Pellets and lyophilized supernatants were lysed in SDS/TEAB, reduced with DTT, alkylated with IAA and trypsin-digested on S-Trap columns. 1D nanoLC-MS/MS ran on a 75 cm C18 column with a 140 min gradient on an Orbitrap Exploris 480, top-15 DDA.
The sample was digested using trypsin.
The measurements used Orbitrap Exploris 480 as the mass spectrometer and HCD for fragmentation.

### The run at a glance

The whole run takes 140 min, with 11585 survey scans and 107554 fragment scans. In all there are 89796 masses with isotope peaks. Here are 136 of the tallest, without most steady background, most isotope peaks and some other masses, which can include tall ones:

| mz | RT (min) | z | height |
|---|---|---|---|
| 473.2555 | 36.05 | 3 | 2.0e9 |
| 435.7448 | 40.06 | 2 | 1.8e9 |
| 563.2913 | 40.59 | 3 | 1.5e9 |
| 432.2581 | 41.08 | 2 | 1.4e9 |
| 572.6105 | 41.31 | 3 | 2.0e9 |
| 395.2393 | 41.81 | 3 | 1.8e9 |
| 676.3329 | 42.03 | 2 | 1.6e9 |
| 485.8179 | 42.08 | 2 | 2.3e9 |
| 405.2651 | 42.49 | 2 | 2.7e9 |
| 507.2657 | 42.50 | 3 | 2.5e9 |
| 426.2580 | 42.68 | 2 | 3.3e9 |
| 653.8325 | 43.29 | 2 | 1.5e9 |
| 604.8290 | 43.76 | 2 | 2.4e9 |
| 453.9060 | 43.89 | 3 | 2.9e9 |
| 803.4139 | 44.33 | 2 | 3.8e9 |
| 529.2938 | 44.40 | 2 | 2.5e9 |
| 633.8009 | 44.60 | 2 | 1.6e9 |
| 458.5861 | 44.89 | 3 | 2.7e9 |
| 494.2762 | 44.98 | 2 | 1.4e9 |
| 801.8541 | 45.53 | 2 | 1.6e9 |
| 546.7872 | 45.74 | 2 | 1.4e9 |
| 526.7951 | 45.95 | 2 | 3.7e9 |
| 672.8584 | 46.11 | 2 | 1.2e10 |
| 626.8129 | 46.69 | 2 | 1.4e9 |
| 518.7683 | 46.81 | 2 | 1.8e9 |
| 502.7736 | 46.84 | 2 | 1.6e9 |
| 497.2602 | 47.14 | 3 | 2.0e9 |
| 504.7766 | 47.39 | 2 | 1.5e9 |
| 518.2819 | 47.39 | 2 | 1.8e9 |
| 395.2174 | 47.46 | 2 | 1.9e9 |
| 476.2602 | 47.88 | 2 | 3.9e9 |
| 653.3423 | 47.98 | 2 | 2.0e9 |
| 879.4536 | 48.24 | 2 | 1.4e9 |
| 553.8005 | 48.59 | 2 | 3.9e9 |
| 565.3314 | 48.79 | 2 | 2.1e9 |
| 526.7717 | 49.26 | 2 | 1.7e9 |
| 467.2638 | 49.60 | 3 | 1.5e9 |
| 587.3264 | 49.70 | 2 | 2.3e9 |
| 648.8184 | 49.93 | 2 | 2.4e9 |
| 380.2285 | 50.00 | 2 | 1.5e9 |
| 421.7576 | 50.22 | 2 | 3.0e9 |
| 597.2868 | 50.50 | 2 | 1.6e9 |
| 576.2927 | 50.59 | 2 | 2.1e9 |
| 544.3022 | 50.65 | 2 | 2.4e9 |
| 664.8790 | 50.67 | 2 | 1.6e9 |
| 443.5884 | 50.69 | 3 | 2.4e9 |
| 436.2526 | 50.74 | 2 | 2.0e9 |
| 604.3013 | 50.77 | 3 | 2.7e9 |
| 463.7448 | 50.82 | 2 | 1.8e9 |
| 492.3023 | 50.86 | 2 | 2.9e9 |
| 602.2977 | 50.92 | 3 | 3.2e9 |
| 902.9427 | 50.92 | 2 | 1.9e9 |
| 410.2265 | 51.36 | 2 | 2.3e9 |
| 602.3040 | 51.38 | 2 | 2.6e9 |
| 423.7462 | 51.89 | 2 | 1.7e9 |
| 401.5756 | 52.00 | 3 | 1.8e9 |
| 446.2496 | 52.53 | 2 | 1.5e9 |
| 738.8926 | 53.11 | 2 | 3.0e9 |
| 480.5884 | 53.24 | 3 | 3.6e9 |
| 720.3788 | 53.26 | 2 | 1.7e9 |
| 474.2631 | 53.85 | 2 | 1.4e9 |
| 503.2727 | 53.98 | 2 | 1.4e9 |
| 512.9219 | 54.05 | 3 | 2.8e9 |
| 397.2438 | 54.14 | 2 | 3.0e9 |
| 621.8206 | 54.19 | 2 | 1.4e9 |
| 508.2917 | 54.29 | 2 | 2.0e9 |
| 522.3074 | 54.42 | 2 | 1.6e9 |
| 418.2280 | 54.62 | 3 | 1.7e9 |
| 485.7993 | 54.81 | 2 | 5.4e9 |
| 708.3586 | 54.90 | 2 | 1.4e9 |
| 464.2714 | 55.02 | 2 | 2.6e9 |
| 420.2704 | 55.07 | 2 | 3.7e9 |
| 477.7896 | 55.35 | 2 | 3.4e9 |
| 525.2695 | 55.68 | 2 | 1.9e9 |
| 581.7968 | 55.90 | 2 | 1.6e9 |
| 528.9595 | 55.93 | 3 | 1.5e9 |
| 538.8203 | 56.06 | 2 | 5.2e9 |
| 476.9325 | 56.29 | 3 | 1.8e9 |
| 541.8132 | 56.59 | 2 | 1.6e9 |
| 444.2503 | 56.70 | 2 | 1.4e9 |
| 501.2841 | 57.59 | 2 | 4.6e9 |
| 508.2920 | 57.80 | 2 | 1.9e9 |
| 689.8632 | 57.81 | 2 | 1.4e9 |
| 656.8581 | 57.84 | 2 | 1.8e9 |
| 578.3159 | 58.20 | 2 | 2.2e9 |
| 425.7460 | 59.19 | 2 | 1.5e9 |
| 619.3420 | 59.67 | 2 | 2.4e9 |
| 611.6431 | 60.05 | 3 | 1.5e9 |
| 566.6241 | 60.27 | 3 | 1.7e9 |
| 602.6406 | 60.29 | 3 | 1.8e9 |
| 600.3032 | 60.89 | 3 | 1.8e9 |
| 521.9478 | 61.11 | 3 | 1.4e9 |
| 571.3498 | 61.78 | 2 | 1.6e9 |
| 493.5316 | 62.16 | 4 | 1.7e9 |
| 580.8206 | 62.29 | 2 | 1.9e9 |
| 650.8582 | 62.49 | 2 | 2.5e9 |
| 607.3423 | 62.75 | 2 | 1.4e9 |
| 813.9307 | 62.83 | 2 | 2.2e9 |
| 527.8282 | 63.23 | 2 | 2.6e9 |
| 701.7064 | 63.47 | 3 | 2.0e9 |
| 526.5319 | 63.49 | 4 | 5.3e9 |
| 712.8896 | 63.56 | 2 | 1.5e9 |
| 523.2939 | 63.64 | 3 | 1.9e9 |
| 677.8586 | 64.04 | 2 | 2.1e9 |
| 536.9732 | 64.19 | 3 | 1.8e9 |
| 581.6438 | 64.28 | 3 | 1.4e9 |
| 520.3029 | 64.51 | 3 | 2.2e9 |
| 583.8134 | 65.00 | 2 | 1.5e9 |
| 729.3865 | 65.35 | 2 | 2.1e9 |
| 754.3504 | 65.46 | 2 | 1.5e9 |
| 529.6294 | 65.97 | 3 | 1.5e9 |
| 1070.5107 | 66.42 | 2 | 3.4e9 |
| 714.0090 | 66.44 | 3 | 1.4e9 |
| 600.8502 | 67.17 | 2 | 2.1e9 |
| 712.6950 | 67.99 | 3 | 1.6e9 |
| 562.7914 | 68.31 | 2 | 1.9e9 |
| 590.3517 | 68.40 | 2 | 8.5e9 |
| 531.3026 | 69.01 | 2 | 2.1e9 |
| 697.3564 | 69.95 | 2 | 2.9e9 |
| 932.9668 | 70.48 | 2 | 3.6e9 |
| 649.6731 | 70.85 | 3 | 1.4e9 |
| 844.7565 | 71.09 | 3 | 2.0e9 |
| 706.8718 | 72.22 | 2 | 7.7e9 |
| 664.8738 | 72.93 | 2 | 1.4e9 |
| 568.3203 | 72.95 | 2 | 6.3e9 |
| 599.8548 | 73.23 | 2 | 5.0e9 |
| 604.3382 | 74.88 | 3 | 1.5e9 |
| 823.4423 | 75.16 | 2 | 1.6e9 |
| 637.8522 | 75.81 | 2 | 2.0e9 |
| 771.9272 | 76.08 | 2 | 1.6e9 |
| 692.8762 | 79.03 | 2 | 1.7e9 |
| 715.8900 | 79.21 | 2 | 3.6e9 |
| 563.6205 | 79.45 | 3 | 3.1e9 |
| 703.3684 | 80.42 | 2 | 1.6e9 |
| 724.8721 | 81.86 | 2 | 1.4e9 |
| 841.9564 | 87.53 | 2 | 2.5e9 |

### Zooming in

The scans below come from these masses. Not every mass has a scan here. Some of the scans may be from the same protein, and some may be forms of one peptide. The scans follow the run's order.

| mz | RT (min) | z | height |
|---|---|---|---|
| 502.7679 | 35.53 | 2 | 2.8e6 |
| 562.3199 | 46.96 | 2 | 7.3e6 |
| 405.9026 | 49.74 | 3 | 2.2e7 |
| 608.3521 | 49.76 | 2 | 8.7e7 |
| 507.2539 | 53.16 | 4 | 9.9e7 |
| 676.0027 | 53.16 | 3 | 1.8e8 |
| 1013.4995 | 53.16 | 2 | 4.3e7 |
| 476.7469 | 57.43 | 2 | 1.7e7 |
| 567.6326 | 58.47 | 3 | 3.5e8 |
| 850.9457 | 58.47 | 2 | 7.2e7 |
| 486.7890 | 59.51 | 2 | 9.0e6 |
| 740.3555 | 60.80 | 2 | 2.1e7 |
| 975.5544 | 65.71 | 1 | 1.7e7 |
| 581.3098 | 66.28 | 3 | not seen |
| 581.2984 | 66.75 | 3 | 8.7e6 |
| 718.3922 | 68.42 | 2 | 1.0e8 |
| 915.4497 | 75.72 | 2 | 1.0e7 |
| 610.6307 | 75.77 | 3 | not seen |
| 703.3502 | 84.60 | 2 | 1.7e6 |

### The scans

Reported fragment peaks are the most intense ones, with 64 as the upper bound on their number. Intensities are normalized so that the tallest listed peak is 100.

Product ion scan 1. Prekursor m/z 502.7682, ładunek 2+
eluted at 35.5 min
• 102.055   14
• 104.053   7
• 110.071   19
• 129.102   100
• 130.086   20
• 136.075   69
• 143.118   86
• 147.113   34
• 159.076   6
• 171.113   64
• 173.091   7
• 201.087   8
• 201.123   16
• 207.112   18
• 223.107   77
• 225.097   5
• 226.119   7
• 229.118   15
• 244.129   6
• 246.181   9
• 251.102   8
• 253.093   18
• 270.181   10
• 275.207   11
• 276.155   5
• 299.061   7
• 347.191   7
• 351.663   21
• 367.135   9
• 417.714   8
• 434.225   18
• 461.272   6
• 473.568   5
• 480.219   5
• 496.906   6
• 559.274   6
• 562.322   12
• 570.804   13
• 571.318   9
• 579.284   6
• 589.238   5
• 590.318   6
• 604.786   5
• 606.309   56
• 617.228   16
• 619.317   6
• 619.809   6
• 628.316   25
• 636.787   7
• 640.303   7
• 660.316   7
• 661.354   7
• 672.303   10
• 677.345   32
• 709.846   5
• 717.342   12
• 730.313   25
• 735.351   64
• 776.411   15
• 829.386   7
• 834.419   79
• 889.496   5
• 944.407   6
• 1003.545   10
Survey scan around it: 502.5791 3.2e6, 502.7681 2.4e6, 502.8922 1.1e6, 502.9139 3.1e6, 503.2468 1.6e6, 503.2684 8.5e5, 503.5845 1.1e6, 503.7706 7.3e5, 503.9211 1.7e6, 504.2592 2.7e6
Identified fragments:
y1: 147.113
y2: 246.181
y6: 606.309
y7: 735.351
y8: 834.419
y8(2+): 417.714
b2: 171.113
b3: 270.181
y1-H2O: 129.102
y1-NH3: 130.086
y7-H2O: 717.342
a2: 143.118
immonium E: 102.055
Best match: AVVEGSSEVK
P(correct): 99%
Could also be: none found
Probable co-eluting peptide: SYDHNLVDKSAEK, 3+, precursor 502.58. Ions: b2 251.102, y2 276.155, y3 347.191, y4 434.225, y5 562.322, b5 617.228, y6 677.345, b6 730.313, y7 776.411, b7 829.386, y8 889.496, b8 944.407, y9 1003.545

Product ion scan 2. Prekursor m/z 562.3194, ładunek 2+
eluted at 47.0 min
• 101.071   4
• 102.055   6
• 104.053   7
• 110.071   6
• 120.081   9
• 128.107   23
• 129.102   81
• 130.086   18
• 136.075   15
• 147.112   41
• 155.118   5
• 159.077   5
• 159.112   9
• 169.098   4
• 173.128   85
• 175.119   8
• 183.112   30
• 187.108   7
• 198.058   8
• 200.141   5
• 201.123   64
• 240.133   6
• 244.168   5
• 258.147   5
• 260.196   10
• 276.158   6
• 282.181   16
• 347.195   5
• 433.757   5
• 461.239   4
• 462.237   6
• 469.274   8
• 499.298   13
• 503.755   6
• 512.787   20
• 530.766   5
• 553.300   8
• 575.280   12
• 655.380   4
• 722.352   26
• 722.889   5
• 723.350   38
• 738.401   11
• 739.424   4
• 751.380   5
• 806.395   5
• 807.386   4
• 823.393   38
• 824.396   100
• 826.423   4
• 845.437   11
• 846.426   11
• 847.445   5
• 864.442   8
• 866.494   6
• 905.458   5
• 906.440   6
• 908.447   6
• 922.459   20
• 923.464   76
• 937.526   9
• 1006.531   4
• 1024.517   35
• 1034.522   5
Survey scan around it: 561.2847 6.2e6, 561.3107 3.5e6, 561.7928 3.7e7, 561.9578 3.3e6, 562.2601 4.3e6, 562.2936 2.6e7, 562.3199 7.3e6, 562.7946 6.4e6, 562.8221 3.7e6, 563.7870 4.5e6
Identified fragments:
y1: 147.112
y2: 260.196
y6: 738.401
y7: 866.494
y7(2+): 433.757
y8: 937.526
y8(2+): 469.274
y9(2+): 512.787
b2: 187.108
b3: 258.147
b8: 864.442
y1-H2O: 129.102
y1-NH3: 130.086
b2-H2O: 169.098
b3-H2O: 240.133
b8-H2O: 846.426
a2: 159.112
immonium Y: 136.075
Best match: VSAKDYSIIK
P(correct): 99%
Could also be: none found
Probable co-eluting peptide: VTVTFNNAEK, 2+, precursor 561.79. Ions: b2 201.123, y3 347.195, y5 575.280, y7 823.393, y8 922.459

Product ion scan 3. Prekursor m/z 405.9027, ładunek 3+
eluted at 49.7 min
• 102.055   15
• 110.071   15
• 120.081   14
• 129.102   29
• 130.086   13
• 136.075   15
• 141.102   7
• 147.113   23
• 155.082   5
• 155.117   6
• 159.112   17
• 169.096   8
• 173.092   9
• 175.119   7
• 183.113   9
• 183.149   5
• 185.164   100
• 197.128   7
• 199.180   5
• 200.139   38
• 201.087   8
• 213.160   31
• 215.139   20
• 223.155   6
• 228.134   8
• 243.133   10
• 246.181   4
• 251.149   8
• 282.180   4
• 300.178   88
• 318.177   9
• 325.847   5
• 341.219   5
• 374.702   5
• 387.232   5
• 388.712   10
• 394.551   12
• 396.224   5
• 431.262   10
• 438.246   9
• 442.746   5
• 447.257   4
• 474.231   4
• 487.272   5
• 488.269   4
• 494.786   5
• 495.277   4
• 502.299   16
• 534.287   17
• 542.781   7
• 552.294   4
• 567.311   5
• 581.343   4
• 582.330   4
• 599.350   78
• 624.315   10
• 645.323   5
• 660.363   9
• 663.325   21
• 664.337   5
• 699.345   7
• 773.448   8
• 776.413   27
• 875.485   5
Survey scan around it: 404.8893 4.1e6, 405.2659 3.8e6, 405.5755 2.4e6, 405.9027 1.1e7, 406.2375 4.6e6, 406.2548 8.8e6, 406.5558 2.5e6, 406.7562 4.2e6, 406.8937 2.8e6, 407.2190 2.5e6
Identified fragments:
y1: 147.113
y4: 447.257
y5: 534.287
y6: 663.325
y7: 776.413
y7(2+): 388.712
y8: 875.485
y8(2+): 438.246
y9(2+): 494.786
b2: 228.134
b3: 341.219
y1-H2O: 129.102
y1-NH3: 130.086
y6-H2O: 645.323
a2: 200.139
immonium E: 102.055
Best match: NLLVIESGKDK
P(correct): 99%
Could also be: none found

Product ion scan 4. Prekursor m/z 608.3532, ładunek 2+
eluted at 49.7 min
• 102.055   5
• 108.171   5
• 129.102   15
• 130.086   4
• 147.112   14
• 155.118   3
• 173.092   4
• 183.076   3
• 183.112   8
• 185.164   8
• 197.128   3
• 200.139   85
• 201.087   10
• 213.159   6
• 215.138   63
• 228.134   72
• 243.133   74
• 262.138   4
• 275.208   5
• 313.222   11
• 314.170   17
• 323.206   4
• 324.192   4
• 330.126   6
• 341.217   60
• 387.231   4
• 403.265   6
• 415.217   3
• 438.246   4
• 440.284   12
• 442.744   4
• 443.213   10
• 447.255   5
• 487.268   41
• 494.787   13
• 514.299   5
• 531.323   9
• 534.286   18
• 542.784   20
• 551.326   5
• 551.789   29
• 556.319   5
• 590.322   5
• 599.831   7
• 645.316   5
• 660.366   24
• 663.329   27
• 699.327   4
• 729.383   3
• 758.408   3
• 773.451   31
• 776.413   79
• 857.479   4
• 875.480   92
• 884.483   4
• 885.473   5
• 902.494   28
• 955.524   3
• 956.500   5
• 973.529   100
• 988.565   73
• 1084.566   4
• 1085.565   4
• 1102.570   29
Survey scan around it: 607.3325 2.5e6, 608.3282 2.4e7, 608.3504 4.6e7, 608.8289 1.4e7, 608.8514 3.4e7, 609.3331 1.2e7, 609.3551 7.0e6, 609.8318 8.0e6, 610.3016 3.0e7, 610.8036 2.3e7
Same neutral mass as scan 3, in a different charge state and at about the same time. The peaks in common include that scan's y1, y4, y5, y6, y7, y8, y8(2+) and y9(2+).
Identified fragments:
y1: 147.112
y2: 262.138
y4: 447.255
y5: 534.286
y6: 663.329
y7: 776.413
y8: 875.480
y8(2+): 438.246
y9: 988.565
y9(2+): 494.787
y10(2+): 551.326
b2: 228.134
b3: 341.217
b4: 440.284
y1-H2O: 129.102
y1-NH3: 130.086
y6-H2O: 645.316
y7-H2O: 758.408
b3-H2O: 323.206
b3-NH3: 324.192
a2: 200.139
a3: 313.222
prec-NH3(2+): 599.831
int LV-CO: 185.164
int LV: 213.159
int IE-CO: 215.138
int IE: 243.133
immonium E: 102.055
Best match: NLLVIESGKDK
P(correct): 99%
Could also be: none found

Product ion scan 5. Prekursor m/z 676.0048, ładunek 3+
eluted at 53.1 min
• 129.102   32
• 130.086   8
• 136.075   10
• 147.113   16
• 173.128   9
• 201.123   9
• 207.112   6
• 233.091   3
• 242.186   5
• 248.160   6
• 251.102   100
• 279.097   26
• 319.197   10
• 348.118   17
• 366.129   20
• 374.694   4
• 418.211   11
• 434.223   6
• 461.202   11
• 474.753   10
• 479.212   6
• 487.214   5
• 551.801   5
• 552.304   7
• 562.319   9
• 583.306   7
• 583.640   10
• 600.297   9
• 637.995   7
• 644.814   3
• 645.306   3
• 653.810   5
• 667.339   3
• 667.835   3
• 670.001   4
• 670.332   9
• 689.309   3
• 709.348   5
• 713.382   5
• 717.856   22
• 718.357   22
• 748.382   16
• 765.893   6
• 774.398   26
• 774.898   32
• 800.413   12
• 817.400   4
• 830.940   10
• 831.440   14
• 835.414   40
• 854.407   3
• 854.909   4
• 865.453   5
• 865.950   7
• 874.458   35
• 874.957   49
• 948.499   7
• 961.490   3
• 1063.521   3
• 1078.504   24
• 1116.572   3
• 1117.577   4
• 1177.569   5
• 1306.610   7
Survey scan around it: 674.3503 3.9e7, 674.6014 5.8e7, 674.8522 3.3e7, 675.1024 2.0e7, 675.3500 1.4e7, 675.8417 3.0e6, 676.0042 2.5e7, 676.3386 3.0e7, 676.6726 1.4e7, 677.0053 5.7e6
Identified fragments:
y1: 147.113
y2: 248.160
y3: 319.197
y4: 434.223
y5: 562.319
y7: 748.382
y7(2+): 374.694
y8: 835.414
y8(2+): 418.211
y9: 948.499
y9(2+): 474.753
y10: 1063.521
y11: 1177.569
y12: 1306.610
y12(2+): 653.810
y13(2+): 717.856
y14(2+): 774.398
y15(2+): 830.940
y16(2+): 874.458
y16(3+): 583.306
b2: 279.097
b3: 366.129
b4: 479.212
b9: 1078.504
b15(2+): 854.407
y1-H2O: 129.102
y1-NH3: 130.086
y8-H2O: 817.400
y13-NH3(2+): 709.348
y16-H2O(2+): 865.453
y16-NH3(2+): 865.950
b3-H2O: 348.118
b4-H2O: 461.202
a2: 251.102
prec-H2O(3+): 670.001
prec-NH3(3+): 670.332
int SI-CO: 173.128
int SI: 201.123
int IK: 242.186
int KEND: 487.214
immonium Y: 136.075
y16(3+) M+1: 583.640
y13(2+) M+1: 718.357
y14(2+) M+1: 774.898
y15(2+) M+1: 831.440
b15(2+) M+1: 854.909
y16(2+) M+1: 874.957
Best match: DYSIIKENDLSADKDATK
P(correct): 99%
Could also be: none found

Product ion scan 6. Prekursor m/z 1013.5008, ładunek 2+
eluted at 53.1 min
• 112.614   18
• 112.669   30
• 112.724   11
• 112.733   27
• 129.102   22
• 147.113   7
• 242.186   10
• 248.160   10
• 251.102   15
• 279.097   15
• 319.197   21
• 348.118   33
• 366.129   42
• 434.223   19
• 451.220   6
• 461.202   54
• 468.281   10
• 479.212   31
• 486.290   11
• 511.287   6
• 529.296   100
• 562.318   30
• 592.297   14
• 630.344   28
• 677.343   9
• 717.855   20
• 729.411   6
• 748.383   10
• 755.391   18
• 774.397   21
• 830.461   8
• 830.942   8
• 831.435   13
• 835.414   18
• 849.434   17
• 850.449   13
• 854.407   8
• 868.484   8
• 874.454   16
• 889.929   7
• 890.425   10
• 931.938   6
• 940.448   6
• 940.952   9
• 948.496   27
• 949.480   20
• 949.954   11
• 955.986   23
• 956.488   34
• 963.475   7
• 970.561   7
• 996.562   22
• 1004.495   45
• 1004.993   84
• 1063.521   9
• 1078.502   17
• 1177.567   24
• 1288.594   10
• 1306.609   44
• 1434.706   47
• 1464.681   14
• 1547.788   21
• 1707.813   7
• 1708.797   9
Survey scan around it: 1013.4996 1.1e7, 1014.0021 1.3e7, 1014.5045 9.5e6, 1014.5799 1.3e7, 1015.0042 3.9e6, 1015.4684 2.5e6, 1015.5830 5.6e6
Same neutral mass as scan 5, in a different charge state and at about the same time. Recurring here: scan 5's y9, y10, y11, y12, y13(2+), y14(2+), y15(2+) and y16(2+).
Identified fragments:
y1: 147.113
y2: 248.160
y3: 319.197
y4: 434.223
y5: 562.318
y6: 677.343
y7: 748.383
y8: 835.414
y9: 948.496
y10: 1063.521
y11: 1177.567
y12: 1306.609
y13: 1434.706
y13(2+): 717.855
y14: 1547.788
y14(2+): 774.397
y15(2+): 830.942
y16(2+): 874.454
y17(2+): 955.986
b2: 279.097
b3: 366.129
b4: 479.212
b5: 592.297
b7: 849.434
b8: 963.475
b9: 1078.502
b13: 1464.681
b15: 1707.813
b15(2+): 854.407
b16(2+): 889.929
b17(2+): 940.448
y1-H2O: 129.102
y12-H2O: 1288.594
b3-H2O: 348.118
b4-H2O: 461.202
b17-NH3(2+): 931.938
a2: 251.102
a4: 451.220
prec-H2O(2+): 1004.495
prec-NH3(2+): 1004.993
int IK: 242.186
b16(2+) M+1: 890.425
b17(2+) M+1: 940.952
y17(2+) M+1: 956.488
Best match: DYSIIKENDLSADKDATK
P(correct): 99%
Could also be: none found

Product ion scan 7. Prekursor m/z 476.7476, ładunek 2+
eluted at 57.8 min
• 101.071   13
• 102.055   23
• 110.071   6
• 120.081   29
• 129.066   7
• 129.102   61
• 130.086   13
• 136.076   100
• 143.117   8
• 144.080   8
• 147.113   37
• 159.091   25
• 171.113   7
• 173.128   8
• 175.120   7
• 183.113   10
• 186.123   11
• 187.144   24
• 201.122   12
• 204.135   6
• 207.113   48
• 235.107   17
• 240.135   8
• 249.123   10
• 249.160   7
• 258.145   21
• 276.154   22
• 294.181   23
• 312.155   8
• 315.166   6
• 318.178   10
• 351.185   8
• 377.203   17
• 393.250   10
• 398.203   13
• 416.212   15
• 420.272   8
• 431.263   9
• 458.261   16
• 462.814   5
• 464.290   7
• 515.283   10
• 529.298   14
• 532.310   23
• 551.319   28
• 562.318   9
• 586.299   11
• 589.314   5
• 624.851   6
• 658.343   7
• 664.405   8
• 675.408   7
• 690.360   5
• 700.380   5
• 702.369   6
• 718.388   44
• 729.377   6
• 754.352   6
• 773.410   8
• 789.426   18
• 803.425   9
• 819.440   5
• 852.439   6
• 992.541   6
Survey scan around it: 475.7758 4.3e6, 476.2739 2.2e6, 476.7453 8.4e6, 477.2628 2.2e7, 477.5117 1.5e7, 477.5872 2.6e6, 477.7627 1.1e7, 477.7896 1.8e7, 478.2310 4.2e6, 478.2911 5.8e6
Identified fragments:
y1: 147.113
y2: 204.135
y3: 318.178
y4: 431.263
y5: 532.310
y6: 718.388
y7: 789.426
b2: 235.107
y1-H2O: 129.102
y1-NH3: 130.086
y5-NH3: 515.283
y5-NH3(2+): 258.145
y6-H2O: 700.380
y6-NH3(2+): 351.185
a2: 207.113
immonium Y: 136.076
immonium W: 159.091
Best match: YAWTLNGK
P(correct): 99%
Could also be: none found
Probable co-eluting peptide: KGETLEAGKQEALSAVFK, 4+, precursor 477.26. Ions: b2 186.123, y2 294.181, b3 315.166, y3 393.250, b4 416.212, y4 464.290, b5 529.298, y5 551.319, b6 658.343, y6 664.405, b7 729.377, y9 992.541

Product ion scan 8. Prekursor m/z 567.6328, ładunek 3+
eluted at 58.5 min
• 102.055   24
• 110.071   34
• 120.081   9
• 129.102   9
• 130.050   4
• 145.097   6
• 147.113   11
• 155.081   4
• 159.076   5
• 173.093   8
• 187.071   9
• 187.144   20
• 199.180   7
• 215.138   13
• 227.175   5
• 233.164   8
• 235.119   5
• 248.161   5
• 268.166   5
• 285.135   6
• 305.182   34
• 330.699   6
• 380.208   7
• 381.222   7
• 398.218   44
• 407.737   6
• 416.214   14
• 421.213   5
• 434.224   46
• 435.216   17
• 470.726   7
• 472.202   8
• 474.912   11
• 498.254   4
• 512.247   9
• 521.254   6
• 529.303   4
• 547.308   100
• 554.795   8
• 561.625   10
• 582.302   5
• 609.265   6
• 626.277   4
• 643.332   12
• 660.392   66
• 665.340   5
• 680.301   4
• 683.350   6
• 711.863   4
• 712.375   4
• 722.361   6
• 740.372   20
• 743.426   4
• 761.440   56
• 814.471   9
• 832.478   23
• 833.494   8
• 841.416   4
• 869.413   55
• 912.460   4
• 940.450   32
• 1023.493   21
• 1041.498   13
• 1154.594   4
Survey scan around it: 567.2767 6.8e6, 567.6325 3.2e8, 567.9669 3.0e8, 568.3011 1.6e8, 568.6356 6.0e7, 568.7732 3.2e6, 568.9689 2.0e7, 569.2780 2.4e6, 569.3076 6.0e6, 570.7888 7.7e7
Identified fragments:
y1: 147.113
y2: 248.161
y3: 305.182
y4: 434.224
y5: 547.308
y6: 660.392
y6(2+): 330.699
y7: 761.440
y7(2+): 381.222
y8: 832.478
b3: 398.218
b5: 582.302
b6: 683.350
b7: 740.372
b8: 869.413
b8(2+): 435.216
b9: 940.450
b9(2+): 470.726
b10: 1041.498
b10(2+): 521.254
y1-H2O: 129.102
y4-H2O: 416.214
y5-H2O: 529.303
y7-H2O: 743.426
y8-H2O: 814.471
y8-H2O(2+): 407.737
y13-H2O(2+): 643.332
y14-H2O(2+): 711.863
b3-H2O: 380.208
b6-H2O: 665.340
b7-H2O: 722.361
b10-H2O: 1023.493
b10-H2O(2+): 512.247
a2: 233.164
a7: 712.375
a8: 841.416
a9: 912.460
prec-H2O(3+): 561.625
int AT-CO: 145.097
int AT-H2O: 155.081
int TG: 159.076
int AT: 173.093
int GE: 187.071
int TL-CO: 187.144
int LI-CO: 199.180
int TL: 215.138
int LI: 227.175
int HP: 235.119
int FH: 285.135
int PSTGE: 472.202
immonium E: 102.055
immonium H: 110.071
immonium F: 120.081
Best match: LFHPSTGEATLIEGTK
P(correct): 99%
Could also be: none found

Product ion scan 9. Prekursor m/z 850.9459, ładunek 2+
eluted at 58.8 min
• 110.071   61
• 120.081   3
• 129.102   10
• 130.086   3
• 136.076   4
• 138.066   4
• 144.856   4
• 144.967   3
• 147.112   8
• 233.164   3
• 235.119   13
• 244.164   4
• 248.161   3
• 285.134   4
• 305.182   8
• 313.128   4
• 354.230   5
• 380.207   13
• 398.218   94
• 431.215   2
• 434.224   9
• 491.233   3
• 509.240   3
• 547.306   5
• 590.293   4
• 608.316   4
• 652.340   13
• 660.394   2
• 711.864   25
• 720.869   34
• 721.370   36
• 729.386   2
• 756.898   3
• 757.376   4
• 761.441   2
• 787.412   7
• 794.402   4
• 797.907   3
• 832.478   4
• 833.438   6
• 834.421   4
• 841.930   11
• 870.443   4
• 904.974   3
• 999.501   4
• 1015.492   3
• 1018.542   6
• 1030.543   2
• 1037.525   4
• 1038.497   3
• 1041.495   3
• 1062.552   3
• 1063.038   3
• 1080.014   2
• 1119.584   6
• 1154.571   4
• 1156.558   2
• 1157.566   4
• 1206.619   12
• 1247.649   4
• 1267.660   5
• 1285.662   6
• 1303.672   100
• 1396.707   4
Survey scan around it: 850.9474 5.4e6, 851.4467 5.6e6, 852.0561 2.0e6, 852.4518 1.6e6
Same neutral mass as scan 8, at another charge and at about the same time. Recurring here: that scan's y1, y2, y3, y4, y5, y6, y7 and y8.
Identified fragments:
y1: 147.112
y2: 248.161
y3: 305.182
y4: 434.224
y5: 547.306
y6: 660.394
y7: 761.441
y8: 832.478
y10: 1018.542
y11: 1119.584
y12: 1206.619
y13: 1303.672
y13(2+): 652.340
y14(2+): 720.869
y15(2+): 794.402
b3: 398.218
b10: 1041.495
b11: 1154.571
b12: 1267.660
b13: 1396.707
y1-H2O: 129.102
y1-NH3: 130.086
y13-H2O: 1285.662
y14-H2O(2+): 711.864
b3-H2O: 380.207
a2: 233.164
prec-H2O(2+): 841.930
int HP: 235.119
int FH: 285.134
immonium H: 110.071
immonium F: 120.081
y14(2+) M+1: 721.370
Best match: LFHPSTGEATLIEGTK
P(correct): 99%
Could also be: none found

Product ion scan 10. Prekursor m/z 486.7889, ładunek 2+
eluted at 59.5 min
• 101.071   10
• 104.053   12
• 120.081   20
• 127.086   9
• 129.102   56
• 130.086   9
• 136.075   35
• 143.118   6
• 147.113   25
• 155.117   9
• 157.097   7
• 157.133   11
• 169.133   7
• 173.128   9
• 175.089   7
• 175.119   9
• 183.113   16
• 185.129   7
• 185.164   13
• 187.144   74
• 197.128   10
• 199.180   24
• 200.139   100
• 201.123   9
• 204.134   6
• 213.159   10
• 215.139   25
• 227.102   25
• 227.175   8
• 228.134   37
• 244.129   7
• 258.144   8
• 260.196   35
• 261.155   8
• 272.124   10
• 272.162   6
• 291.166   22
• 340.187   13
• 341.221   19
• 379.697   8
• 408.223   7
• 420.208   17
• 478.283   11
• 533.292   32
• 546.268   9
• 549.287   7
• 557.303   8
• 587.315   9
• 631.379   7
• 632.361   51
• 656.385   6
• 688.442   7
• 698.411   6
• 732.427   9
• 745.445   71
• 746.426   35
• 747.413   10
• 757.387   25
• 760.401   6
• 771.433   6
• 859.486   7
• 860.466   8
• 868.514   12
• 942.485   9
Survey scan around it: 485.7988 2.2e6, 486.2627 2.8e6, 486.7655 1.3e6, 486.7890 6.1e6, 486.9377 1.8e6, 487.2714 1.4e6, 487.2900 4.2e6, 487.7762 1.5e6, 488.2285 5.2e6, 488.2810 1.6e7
Relative to scan 3, the neutral mass is about 243.12 Da lighter. Shared peaks include scan 3's b2, b3 and y1. Moved by the same mass: scan 3's y4 to 204.134 (y2 here), y5 to 291.166 (y3 here), y6 to 420.208 (y4 here), y7 to 533.292 (y5 here), y8 to 632.361 (y6 here).
Identified fragments:
y1: 147.113
y2: 204.134
y3: 291.166
y4: 420.208
y5: 533.292
y6: 632.361
y7: 745.445
b2: 228.134
b3: 341.221
y1-H2O: 129.102
y1-NH3: 130.086
y5-H2O(2+): 258.144
a2: 200.139
Best match: NLLVIESGK
P(correct): 99%
Could also be: none found

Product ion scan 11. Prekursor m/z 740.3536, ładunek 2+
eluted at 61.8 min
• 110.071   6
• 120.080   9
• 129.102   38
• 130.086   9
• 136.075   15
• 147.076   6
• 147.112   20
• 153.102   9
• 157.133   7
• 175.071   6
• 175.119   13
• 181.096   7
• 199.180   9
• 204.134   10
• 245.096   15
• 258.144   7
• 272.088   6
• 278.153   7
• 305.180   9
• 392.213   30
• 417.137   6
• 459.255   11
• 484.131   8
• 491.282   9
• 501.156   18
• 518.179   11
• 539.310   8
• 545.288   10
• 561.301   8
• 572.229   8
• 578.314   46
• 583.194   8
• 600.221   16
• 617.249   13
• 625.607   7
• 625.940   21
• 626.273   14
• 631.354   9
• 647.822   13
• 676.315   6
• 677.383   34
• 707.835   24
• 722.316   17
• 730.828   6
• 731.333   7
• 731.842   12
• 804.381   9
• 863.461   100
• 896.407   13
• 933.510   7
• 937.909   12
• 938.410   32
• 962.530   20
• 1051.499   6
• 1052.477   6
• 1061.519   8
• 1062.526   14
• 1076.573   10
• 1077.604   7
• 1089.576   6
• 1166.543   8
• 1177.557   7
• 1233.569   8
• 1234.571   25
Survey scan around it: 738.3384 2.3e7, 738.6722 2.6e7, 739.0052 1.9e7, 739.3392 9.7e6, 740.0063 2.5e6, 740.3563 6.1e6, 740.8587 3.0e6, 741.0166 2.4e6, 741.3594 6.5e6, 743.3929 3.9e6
Identified fragments:
y1: 147.112
y2: 204.134
y3: 305.180
y4: 392.213
y5: 491.282
y6: 578.314
y7: 677.383
y8: 863.461
y9: 962.530
y10: 1076.573
b2: 175.071
b5: 518.179
b6: 617.249
y1-H2O: 129.102
y1-NH3: 130.086
b3-H2O: 272.088
b5-NH3: 501.156
b6-NH3: 600.221
a2: 147.076
prec-NH3(2+): 731.842
Best match: SSDNNVWVSVSTGK
P(correct): 99%
Could also be: none found

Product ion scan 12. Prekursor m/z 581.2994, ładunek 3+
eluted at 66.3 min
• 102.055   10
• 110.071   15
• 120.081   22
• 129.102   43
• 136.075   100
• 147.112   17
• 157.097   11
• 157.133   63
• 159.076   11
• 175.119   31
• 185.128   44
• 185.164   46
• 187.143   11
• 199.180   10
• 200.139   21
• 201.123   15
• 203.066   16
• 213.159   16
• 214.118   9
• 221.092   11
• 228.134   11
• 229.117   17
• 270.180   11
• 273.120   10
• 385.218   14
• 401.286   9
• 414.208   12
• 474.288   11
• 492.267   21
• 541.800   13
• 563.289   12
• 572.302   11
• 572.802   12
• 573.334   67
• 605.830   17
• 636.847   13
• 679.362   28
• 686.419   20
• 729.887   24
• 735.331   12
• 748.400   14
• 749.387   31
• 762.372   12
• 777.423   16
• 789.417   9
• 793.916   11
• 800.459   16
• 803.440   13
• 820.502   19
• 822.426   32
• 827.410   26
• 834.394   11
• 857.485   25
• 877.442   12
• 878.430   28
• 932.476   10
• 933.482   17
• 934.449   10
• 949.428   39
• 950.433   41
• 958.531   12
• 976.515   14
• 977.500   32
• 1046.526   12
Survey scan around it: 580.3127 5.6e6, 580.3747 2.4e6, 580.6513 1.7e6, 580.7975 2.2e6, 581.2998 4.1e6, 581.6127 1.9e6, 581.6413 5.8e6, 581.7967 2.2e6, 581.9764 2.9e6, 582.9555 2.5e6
Identified fragments:
y1: 147.112
y8: 803.440
y9: 932.476
y10: 1046.526
y12(2+): 636.847
y15(2+): 789.417
b2: 221.092
y1-H2O: 129.102
immonium E: 102.055
immonium F: 120.081
immonium Y: 136.075
y9 M+1: 933.482
Best match: YGTFILNEGASLRGDK as its M+1 isotope
P(correct): 85%
Could also be: something unlisted, 15%

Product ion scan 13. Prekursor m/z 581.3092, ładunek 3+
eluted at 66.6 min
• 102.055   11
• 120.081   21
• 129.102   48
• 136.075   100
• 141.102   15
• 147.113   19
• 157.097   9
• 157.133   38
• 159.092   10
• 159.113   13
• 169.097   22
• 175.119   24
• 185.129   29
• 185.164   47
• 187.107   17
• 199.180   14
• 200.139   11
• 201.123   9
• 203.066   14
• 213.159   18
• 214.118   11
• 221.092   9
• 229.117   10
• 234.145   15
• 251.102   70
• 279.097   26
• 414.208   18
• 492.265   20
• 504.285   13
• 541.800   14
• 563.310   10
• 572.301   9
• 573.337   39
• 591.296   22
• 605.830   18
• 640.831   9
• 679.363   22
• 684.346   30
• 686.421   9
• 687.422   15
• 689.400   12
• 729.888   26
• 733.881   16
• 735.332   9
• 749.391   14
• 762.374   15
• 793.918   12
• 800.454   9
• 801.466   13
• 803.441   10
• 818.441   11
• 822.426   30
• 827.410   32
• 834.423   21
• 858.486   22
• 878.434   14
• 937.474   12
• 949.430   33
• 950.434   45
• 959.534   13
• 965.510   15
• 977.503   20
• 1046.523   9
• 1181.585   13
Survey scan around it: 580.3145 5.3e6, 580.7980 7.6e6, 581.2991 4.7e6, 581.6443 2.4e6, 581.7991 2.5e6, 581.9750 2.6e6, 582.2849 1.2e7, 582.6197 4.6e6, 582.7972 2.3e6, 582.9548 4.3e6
Identified fragments:
y1: 147.113
y8: 803.441
y10: 1046.523
b2: 221.092
y1-H2O: 129.102
immonium E: 102.055
immonium F: 120.081
immonium Y: 136.075
Best match: YGTFILNEGASLRGDK as its M+1 isotope
P(correct): 40%
Could also be: something unlisted, 60%

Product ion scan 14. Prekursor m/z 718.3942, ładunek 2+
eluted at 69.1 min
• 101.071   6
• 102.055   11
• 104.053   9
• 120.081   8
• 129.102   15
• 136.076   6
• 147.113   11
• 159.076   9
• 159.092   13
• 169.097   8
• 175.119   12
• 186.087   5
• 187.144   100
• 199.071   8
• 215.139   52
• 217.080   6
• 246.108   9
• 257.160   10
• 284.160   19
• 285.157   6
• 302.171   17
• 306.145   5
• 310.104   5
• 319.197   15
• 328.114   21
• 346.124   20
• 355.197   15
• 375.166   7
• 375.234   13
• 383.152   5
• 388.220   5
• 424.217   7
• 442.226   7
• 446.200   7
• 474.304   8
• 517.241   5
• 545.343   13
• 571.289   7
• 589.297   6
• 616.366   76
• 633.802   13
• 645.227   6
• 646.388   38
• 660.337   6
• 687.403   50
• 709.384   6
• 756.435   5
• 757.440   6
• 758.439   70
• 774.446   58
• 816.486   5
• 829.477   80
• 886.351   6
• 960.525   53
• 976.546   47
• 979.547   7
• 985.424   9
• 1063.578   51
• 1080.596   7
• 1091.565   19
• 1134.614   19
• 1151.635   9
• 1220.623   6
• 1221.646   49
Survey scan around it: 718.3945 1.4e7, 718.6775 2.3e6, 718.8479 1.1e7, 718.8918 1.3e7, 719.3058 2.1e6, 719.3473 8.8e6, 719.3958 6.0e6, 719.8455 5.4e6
Identified fragments:
y1: 147.113
y3: 319.197
y6: 616.366
y7: 687.403
y8: 758.439
y9: 829.477
y10: 976.546
y11: 1063.578
y12: 1134.614
y13: 1221.646
b2: 215.139
b3: 302.171
y1-H2O: 129.102
b3-H2O: 284.160
b4-H2O: 355.197
b5-H2O: 442.226
b6-H2O: 589.297
b7-H2O: 660.337
a2: 187.144
prec-H2O(2+): 709.384
int SA: 159.076
int AP: 169.097
int SAS: 246.108
int ASF: 306.145
immonium F: 120.081
Best match: TLSASFAAAPSITAK
P(correct): 99%
Could also be: none found
Probable co-eluting peptide: ESEMWQTAVTVR, 2+, precursor 718.85. Ions: y1 175.119, b2 217.080, b3 346.124, y3 375.234, y4 474.304, y5 545.343, y6 646.388, y7 774.446, y8 960.525, y9 1091.565

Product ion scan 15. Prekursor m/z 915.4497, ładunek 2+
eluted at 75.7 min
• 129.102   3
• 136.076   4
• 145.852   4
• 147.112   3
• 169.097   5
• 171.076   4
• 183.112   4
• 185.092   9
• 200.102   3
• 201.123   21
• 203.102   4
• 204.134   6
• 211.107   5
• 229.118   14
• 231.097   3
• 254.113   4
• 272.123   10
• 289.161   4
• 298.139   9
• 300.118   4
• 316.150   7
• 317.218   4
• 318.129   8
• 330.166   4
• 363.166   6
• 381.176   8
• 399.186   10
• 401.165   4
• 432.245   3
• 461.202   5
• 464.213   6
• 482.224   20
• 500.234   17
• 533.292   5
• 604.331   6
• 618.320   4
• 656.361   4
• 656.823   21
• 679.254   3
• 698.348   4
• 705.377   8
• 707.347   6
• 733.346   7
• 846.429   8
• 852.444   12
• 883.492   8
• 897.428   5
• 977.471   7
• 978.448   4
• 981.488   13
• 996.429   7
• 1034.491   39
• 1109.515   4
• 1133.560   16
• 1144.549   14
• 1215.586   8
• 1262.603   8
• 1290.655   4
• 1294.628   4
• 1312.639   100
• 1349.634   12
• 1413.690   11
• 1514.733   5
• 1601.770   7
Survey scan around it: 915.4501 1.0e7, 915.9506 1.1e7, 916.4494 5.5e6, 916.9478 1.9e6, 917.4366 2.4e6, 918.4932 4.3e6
Identified fragments:
y1: 147.112
y2: 204.134
y3: 317.218
y4: 432.245
y5: 533.292
y6: 604.331
y7: 705.377
y8: 852.444
y9: 981.488
y10: 1144.549
y11: 1215.586
y12: 1312.639
y12(2+): 656.823
y13: 1413.690
y13(2+): 707.347
y14: 1514.733
y15: 1601.770
b2: 229.118
b3: 316.150
b9: 978.448
y1-H2O: 129.102
y12-H2O: 1294.628
y13-H2O(2+): 698.348
b2-H2O: 211.107
b3-H2O: 298.139
b4-H2O: 399.186
b5-H2O: 500.234
a2: 201.123
int PA: 169.097
int TDL: 330.166
int PAYE: 461.202
immonium Y: 136.076
Best match: EVSTTPAYEFTATDLGK
P(correct): 90%
Could also be: none found
Probable co-eluting peptide: TTDYSEVGMLDETVGGR, 2+, precursor 915.41. Ions: b2 203.102, y3 289.161, b3 318.129, y6 618.320, y7 733.346, y8 846.429, y9 977.471, y10 1034.491, y11 1133.560, y12 1262.603, y13 1349.634

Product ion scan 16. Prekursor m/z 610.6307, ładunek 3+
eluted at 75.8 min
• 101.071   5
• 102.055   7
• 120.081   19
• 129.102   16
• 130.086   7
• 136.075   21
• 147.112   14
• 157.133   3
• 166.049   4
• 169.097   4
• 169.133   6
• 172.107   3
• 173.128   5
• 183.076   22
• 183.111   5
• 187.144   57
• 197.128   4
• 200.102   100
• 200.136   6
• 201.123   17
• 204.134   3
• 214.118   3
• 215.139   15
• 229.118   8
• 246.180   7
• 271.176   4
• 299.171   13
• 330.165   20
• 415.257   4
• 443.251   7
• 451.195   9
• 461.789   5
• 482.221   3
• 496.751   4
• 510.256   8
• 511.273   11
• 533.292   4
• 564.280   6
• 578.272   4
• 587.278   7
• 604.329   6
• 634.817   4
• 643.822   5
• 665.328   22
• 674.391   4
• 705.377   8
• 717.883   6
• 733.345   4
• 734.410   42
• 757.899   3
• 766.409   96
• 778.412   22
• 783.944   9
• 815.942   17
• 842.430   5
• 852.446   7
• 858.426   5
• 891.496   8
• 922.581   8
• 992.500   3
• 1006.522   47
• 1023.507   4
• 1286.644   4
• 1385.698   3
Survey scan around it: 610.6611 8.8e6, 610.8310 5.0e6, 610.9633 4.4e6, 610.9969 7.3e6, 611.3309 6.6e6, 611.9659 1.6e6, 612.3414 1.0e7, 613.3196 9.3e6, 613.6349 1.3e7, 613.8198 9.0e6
Same neutral mass as scan 15, in a different charge state and at about the same time. The peaks in common include scan 15's b2, y1, y2, y5, y6, y7 and y8.
Identified fragments:
y1: 147.112
y2: 204.134
y5: 533.292
y6: 604.329
y7: 705.377
y8: 852.446
b2: 229.118
y1-H2O: 129.102
y1-NH3: 130.086
a1: 102.055
a2: 201.123
immonium F: 120.081
immonium Y: 136.075
Best match: EVSTTPAYEFTATDLGK
P(correct): 90%
Could also be: none found
Probable co-eluting peptide: TIDIITLGC[+57.0215]SK, 2+, precursor 610.83. Ions: b2 215.139, b3 330.165, b4 443.251, y4 451.195, y5 564.280, y6 665.328, y7 778.412, y8 891.496, y9 1006.522

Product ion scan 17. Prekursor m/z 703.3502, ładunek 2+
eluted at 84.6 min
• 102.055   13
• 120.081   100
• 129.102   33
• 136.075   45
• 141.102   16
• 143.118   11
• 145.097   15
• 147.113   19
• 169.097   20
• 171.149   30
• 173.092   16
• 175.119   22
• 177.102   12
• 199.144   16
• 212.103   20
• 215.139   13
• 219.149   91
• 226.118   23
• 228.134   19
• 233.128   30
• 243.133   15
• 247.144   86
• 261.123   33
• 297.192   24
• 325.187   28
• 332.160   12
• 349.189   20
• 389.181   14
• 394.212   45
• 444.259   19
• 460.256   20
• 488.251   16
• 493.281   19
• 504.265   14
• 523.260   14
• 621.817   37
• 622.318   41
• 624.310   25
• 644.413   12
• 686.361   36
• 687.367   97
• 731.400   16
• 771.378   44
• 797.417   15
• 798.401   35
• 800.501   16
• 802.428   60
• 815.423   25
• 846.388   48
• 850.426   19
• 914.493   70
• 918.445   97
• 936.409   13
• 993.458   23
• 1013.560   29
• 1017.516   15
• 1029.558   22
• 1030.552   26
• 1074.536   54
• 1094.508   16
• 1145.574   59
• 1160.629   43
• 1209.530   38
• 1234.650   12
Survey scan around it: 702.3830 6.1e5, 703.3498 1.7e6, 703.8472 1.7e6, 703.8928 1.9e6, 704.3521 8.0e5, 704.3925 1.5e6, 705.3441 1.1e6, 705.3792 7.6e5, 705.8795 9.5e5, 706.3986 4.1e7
Identified fragments:
y1: 175.119
y4: 523.260
y5: 624.310
y6: 771.378
y7: 918.445
y8: 1017.516
y9: 1074.536
y10: 1145.574
y11(2+): 621.817
b2: 261.123
b3: 332.160
b4: 389.181
b5: 488.251
a2: 233.128
a5: 460.256
int PAG: 226.118
int AGV: 228.134
int PAGV: 325.187
immonium F: 120.081
immonium Y: 136.075
y11(2+) M+1: 622.318
Best match: YPAGVFFTSNFR
P(correct): 99%
Could also be: none found
Probable co-eluting peptide: FVFVVQPDNTLK, 2+, precursor 703.88. Ions: y1 147.113, b2 247.144, b3 394.212, b4 493.281, y6 687.367, y7 815.423, y8 914.493, y9 1013.560, y10 1160.629

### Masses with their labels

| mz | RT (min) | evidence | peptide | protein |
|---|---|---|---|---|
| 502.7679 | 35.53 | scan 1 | AVVEGSSEVK | DUF5074 domain-containing protein (A0A4Q5HDN8) |
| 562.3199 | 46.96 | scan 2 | VSAKDYSIIK | DUF5074 domain-containing protein (A0A4Q5HDN8) |
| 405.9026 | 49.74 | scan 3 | NLLVIESGKDK | DUF5074 domain-containing protein (A0A4Q5HDN8) |
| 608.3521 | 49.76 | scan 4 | NLLVIESGKDK | DUF5074 domain-containing protein (A0A4Q5HDN8) |
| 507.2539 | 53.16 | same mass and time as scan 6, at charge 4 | DYSIIKENDLSADKDATK | DUF5074 domain-containing protein (A0A4Q5HDN8) |
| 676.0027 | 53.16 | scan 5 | DYSIIKENDLSADKDATK | DUF5074 domain-containing protein (A0A4Q5HDN8) |
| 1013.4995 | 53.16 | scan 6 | DYSIIKENDLSADKDATK | DUF5074 domain-containing protein (A0A4Q5HDN8) |
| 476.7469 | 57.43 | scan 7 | YAWTLNGK | DUF5074 domain-containing protein (A0A4Q5HDN8) |
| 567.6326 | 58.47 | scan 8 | LFHPSTGEATLIEGTK | DUF5074 domain-containing protein (A0A4Q5HDN8) |
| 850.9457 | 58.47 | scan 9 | LFHPSTGEATLIEGTK | DUF5074 domain-containing protein (A0A4Q5HDN8) |
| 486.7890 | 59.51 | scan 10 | NLLVIESGK | DUF5074 domain-containing protein (A0A4Q5HDN8) |
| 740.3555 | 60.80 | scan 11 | SSDNNVWVSVSTGK | DUF5074 domain-containing protein (A0A4Q5HDN8) |
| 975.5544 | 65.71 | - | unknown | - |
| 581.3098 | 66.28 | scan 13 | YGTFILNEGASLRGDK as its M+1 isotope (only a guess) | DUF5074 domain-containing protein (A0A4Q5HDN8), if the peptide is right |
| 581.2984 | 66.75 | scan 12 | YGTFILNEGASLRGDK as its M+1 isotope | DUF5074 domain-containing protein (A0A4Q5HDN8) |
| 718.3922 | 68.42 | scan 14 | TLSASFAAAPSITAK | DUF5074 domain-containing protein (A0A4Q5HDN8) |
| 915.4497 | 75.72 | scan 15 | EVSTTPAYEFTATDLGK | DUF5074 domain-containing protein (A0A4Q5HDN8) |
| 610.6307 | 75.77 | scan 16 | EVSTTPAYEFTATDLGK | DUF5074 domain-containing protein (A0A4Q5HDN8) |
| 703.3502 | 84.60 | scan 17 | YPAGVFFTSNFR | DUF5074 domain-containing protein (A0A4Q5HDN8) |

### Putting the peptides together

- Scans 1, 2, 3, 4, 5, 6, 7, 8, 9, 10, 11, 12, 14, 15, 16 and 17: 12 peptides of DUF5074 domain-containing protein (EAJ06_12575, A0A4Q5HDN8, Bacteroides intestinalis). These scans cover residues 54-88, 117-132, 233-248, 269-279, 296-309, 313-349 and 440-451 of its 451 residues. Scan 13 may belong here too.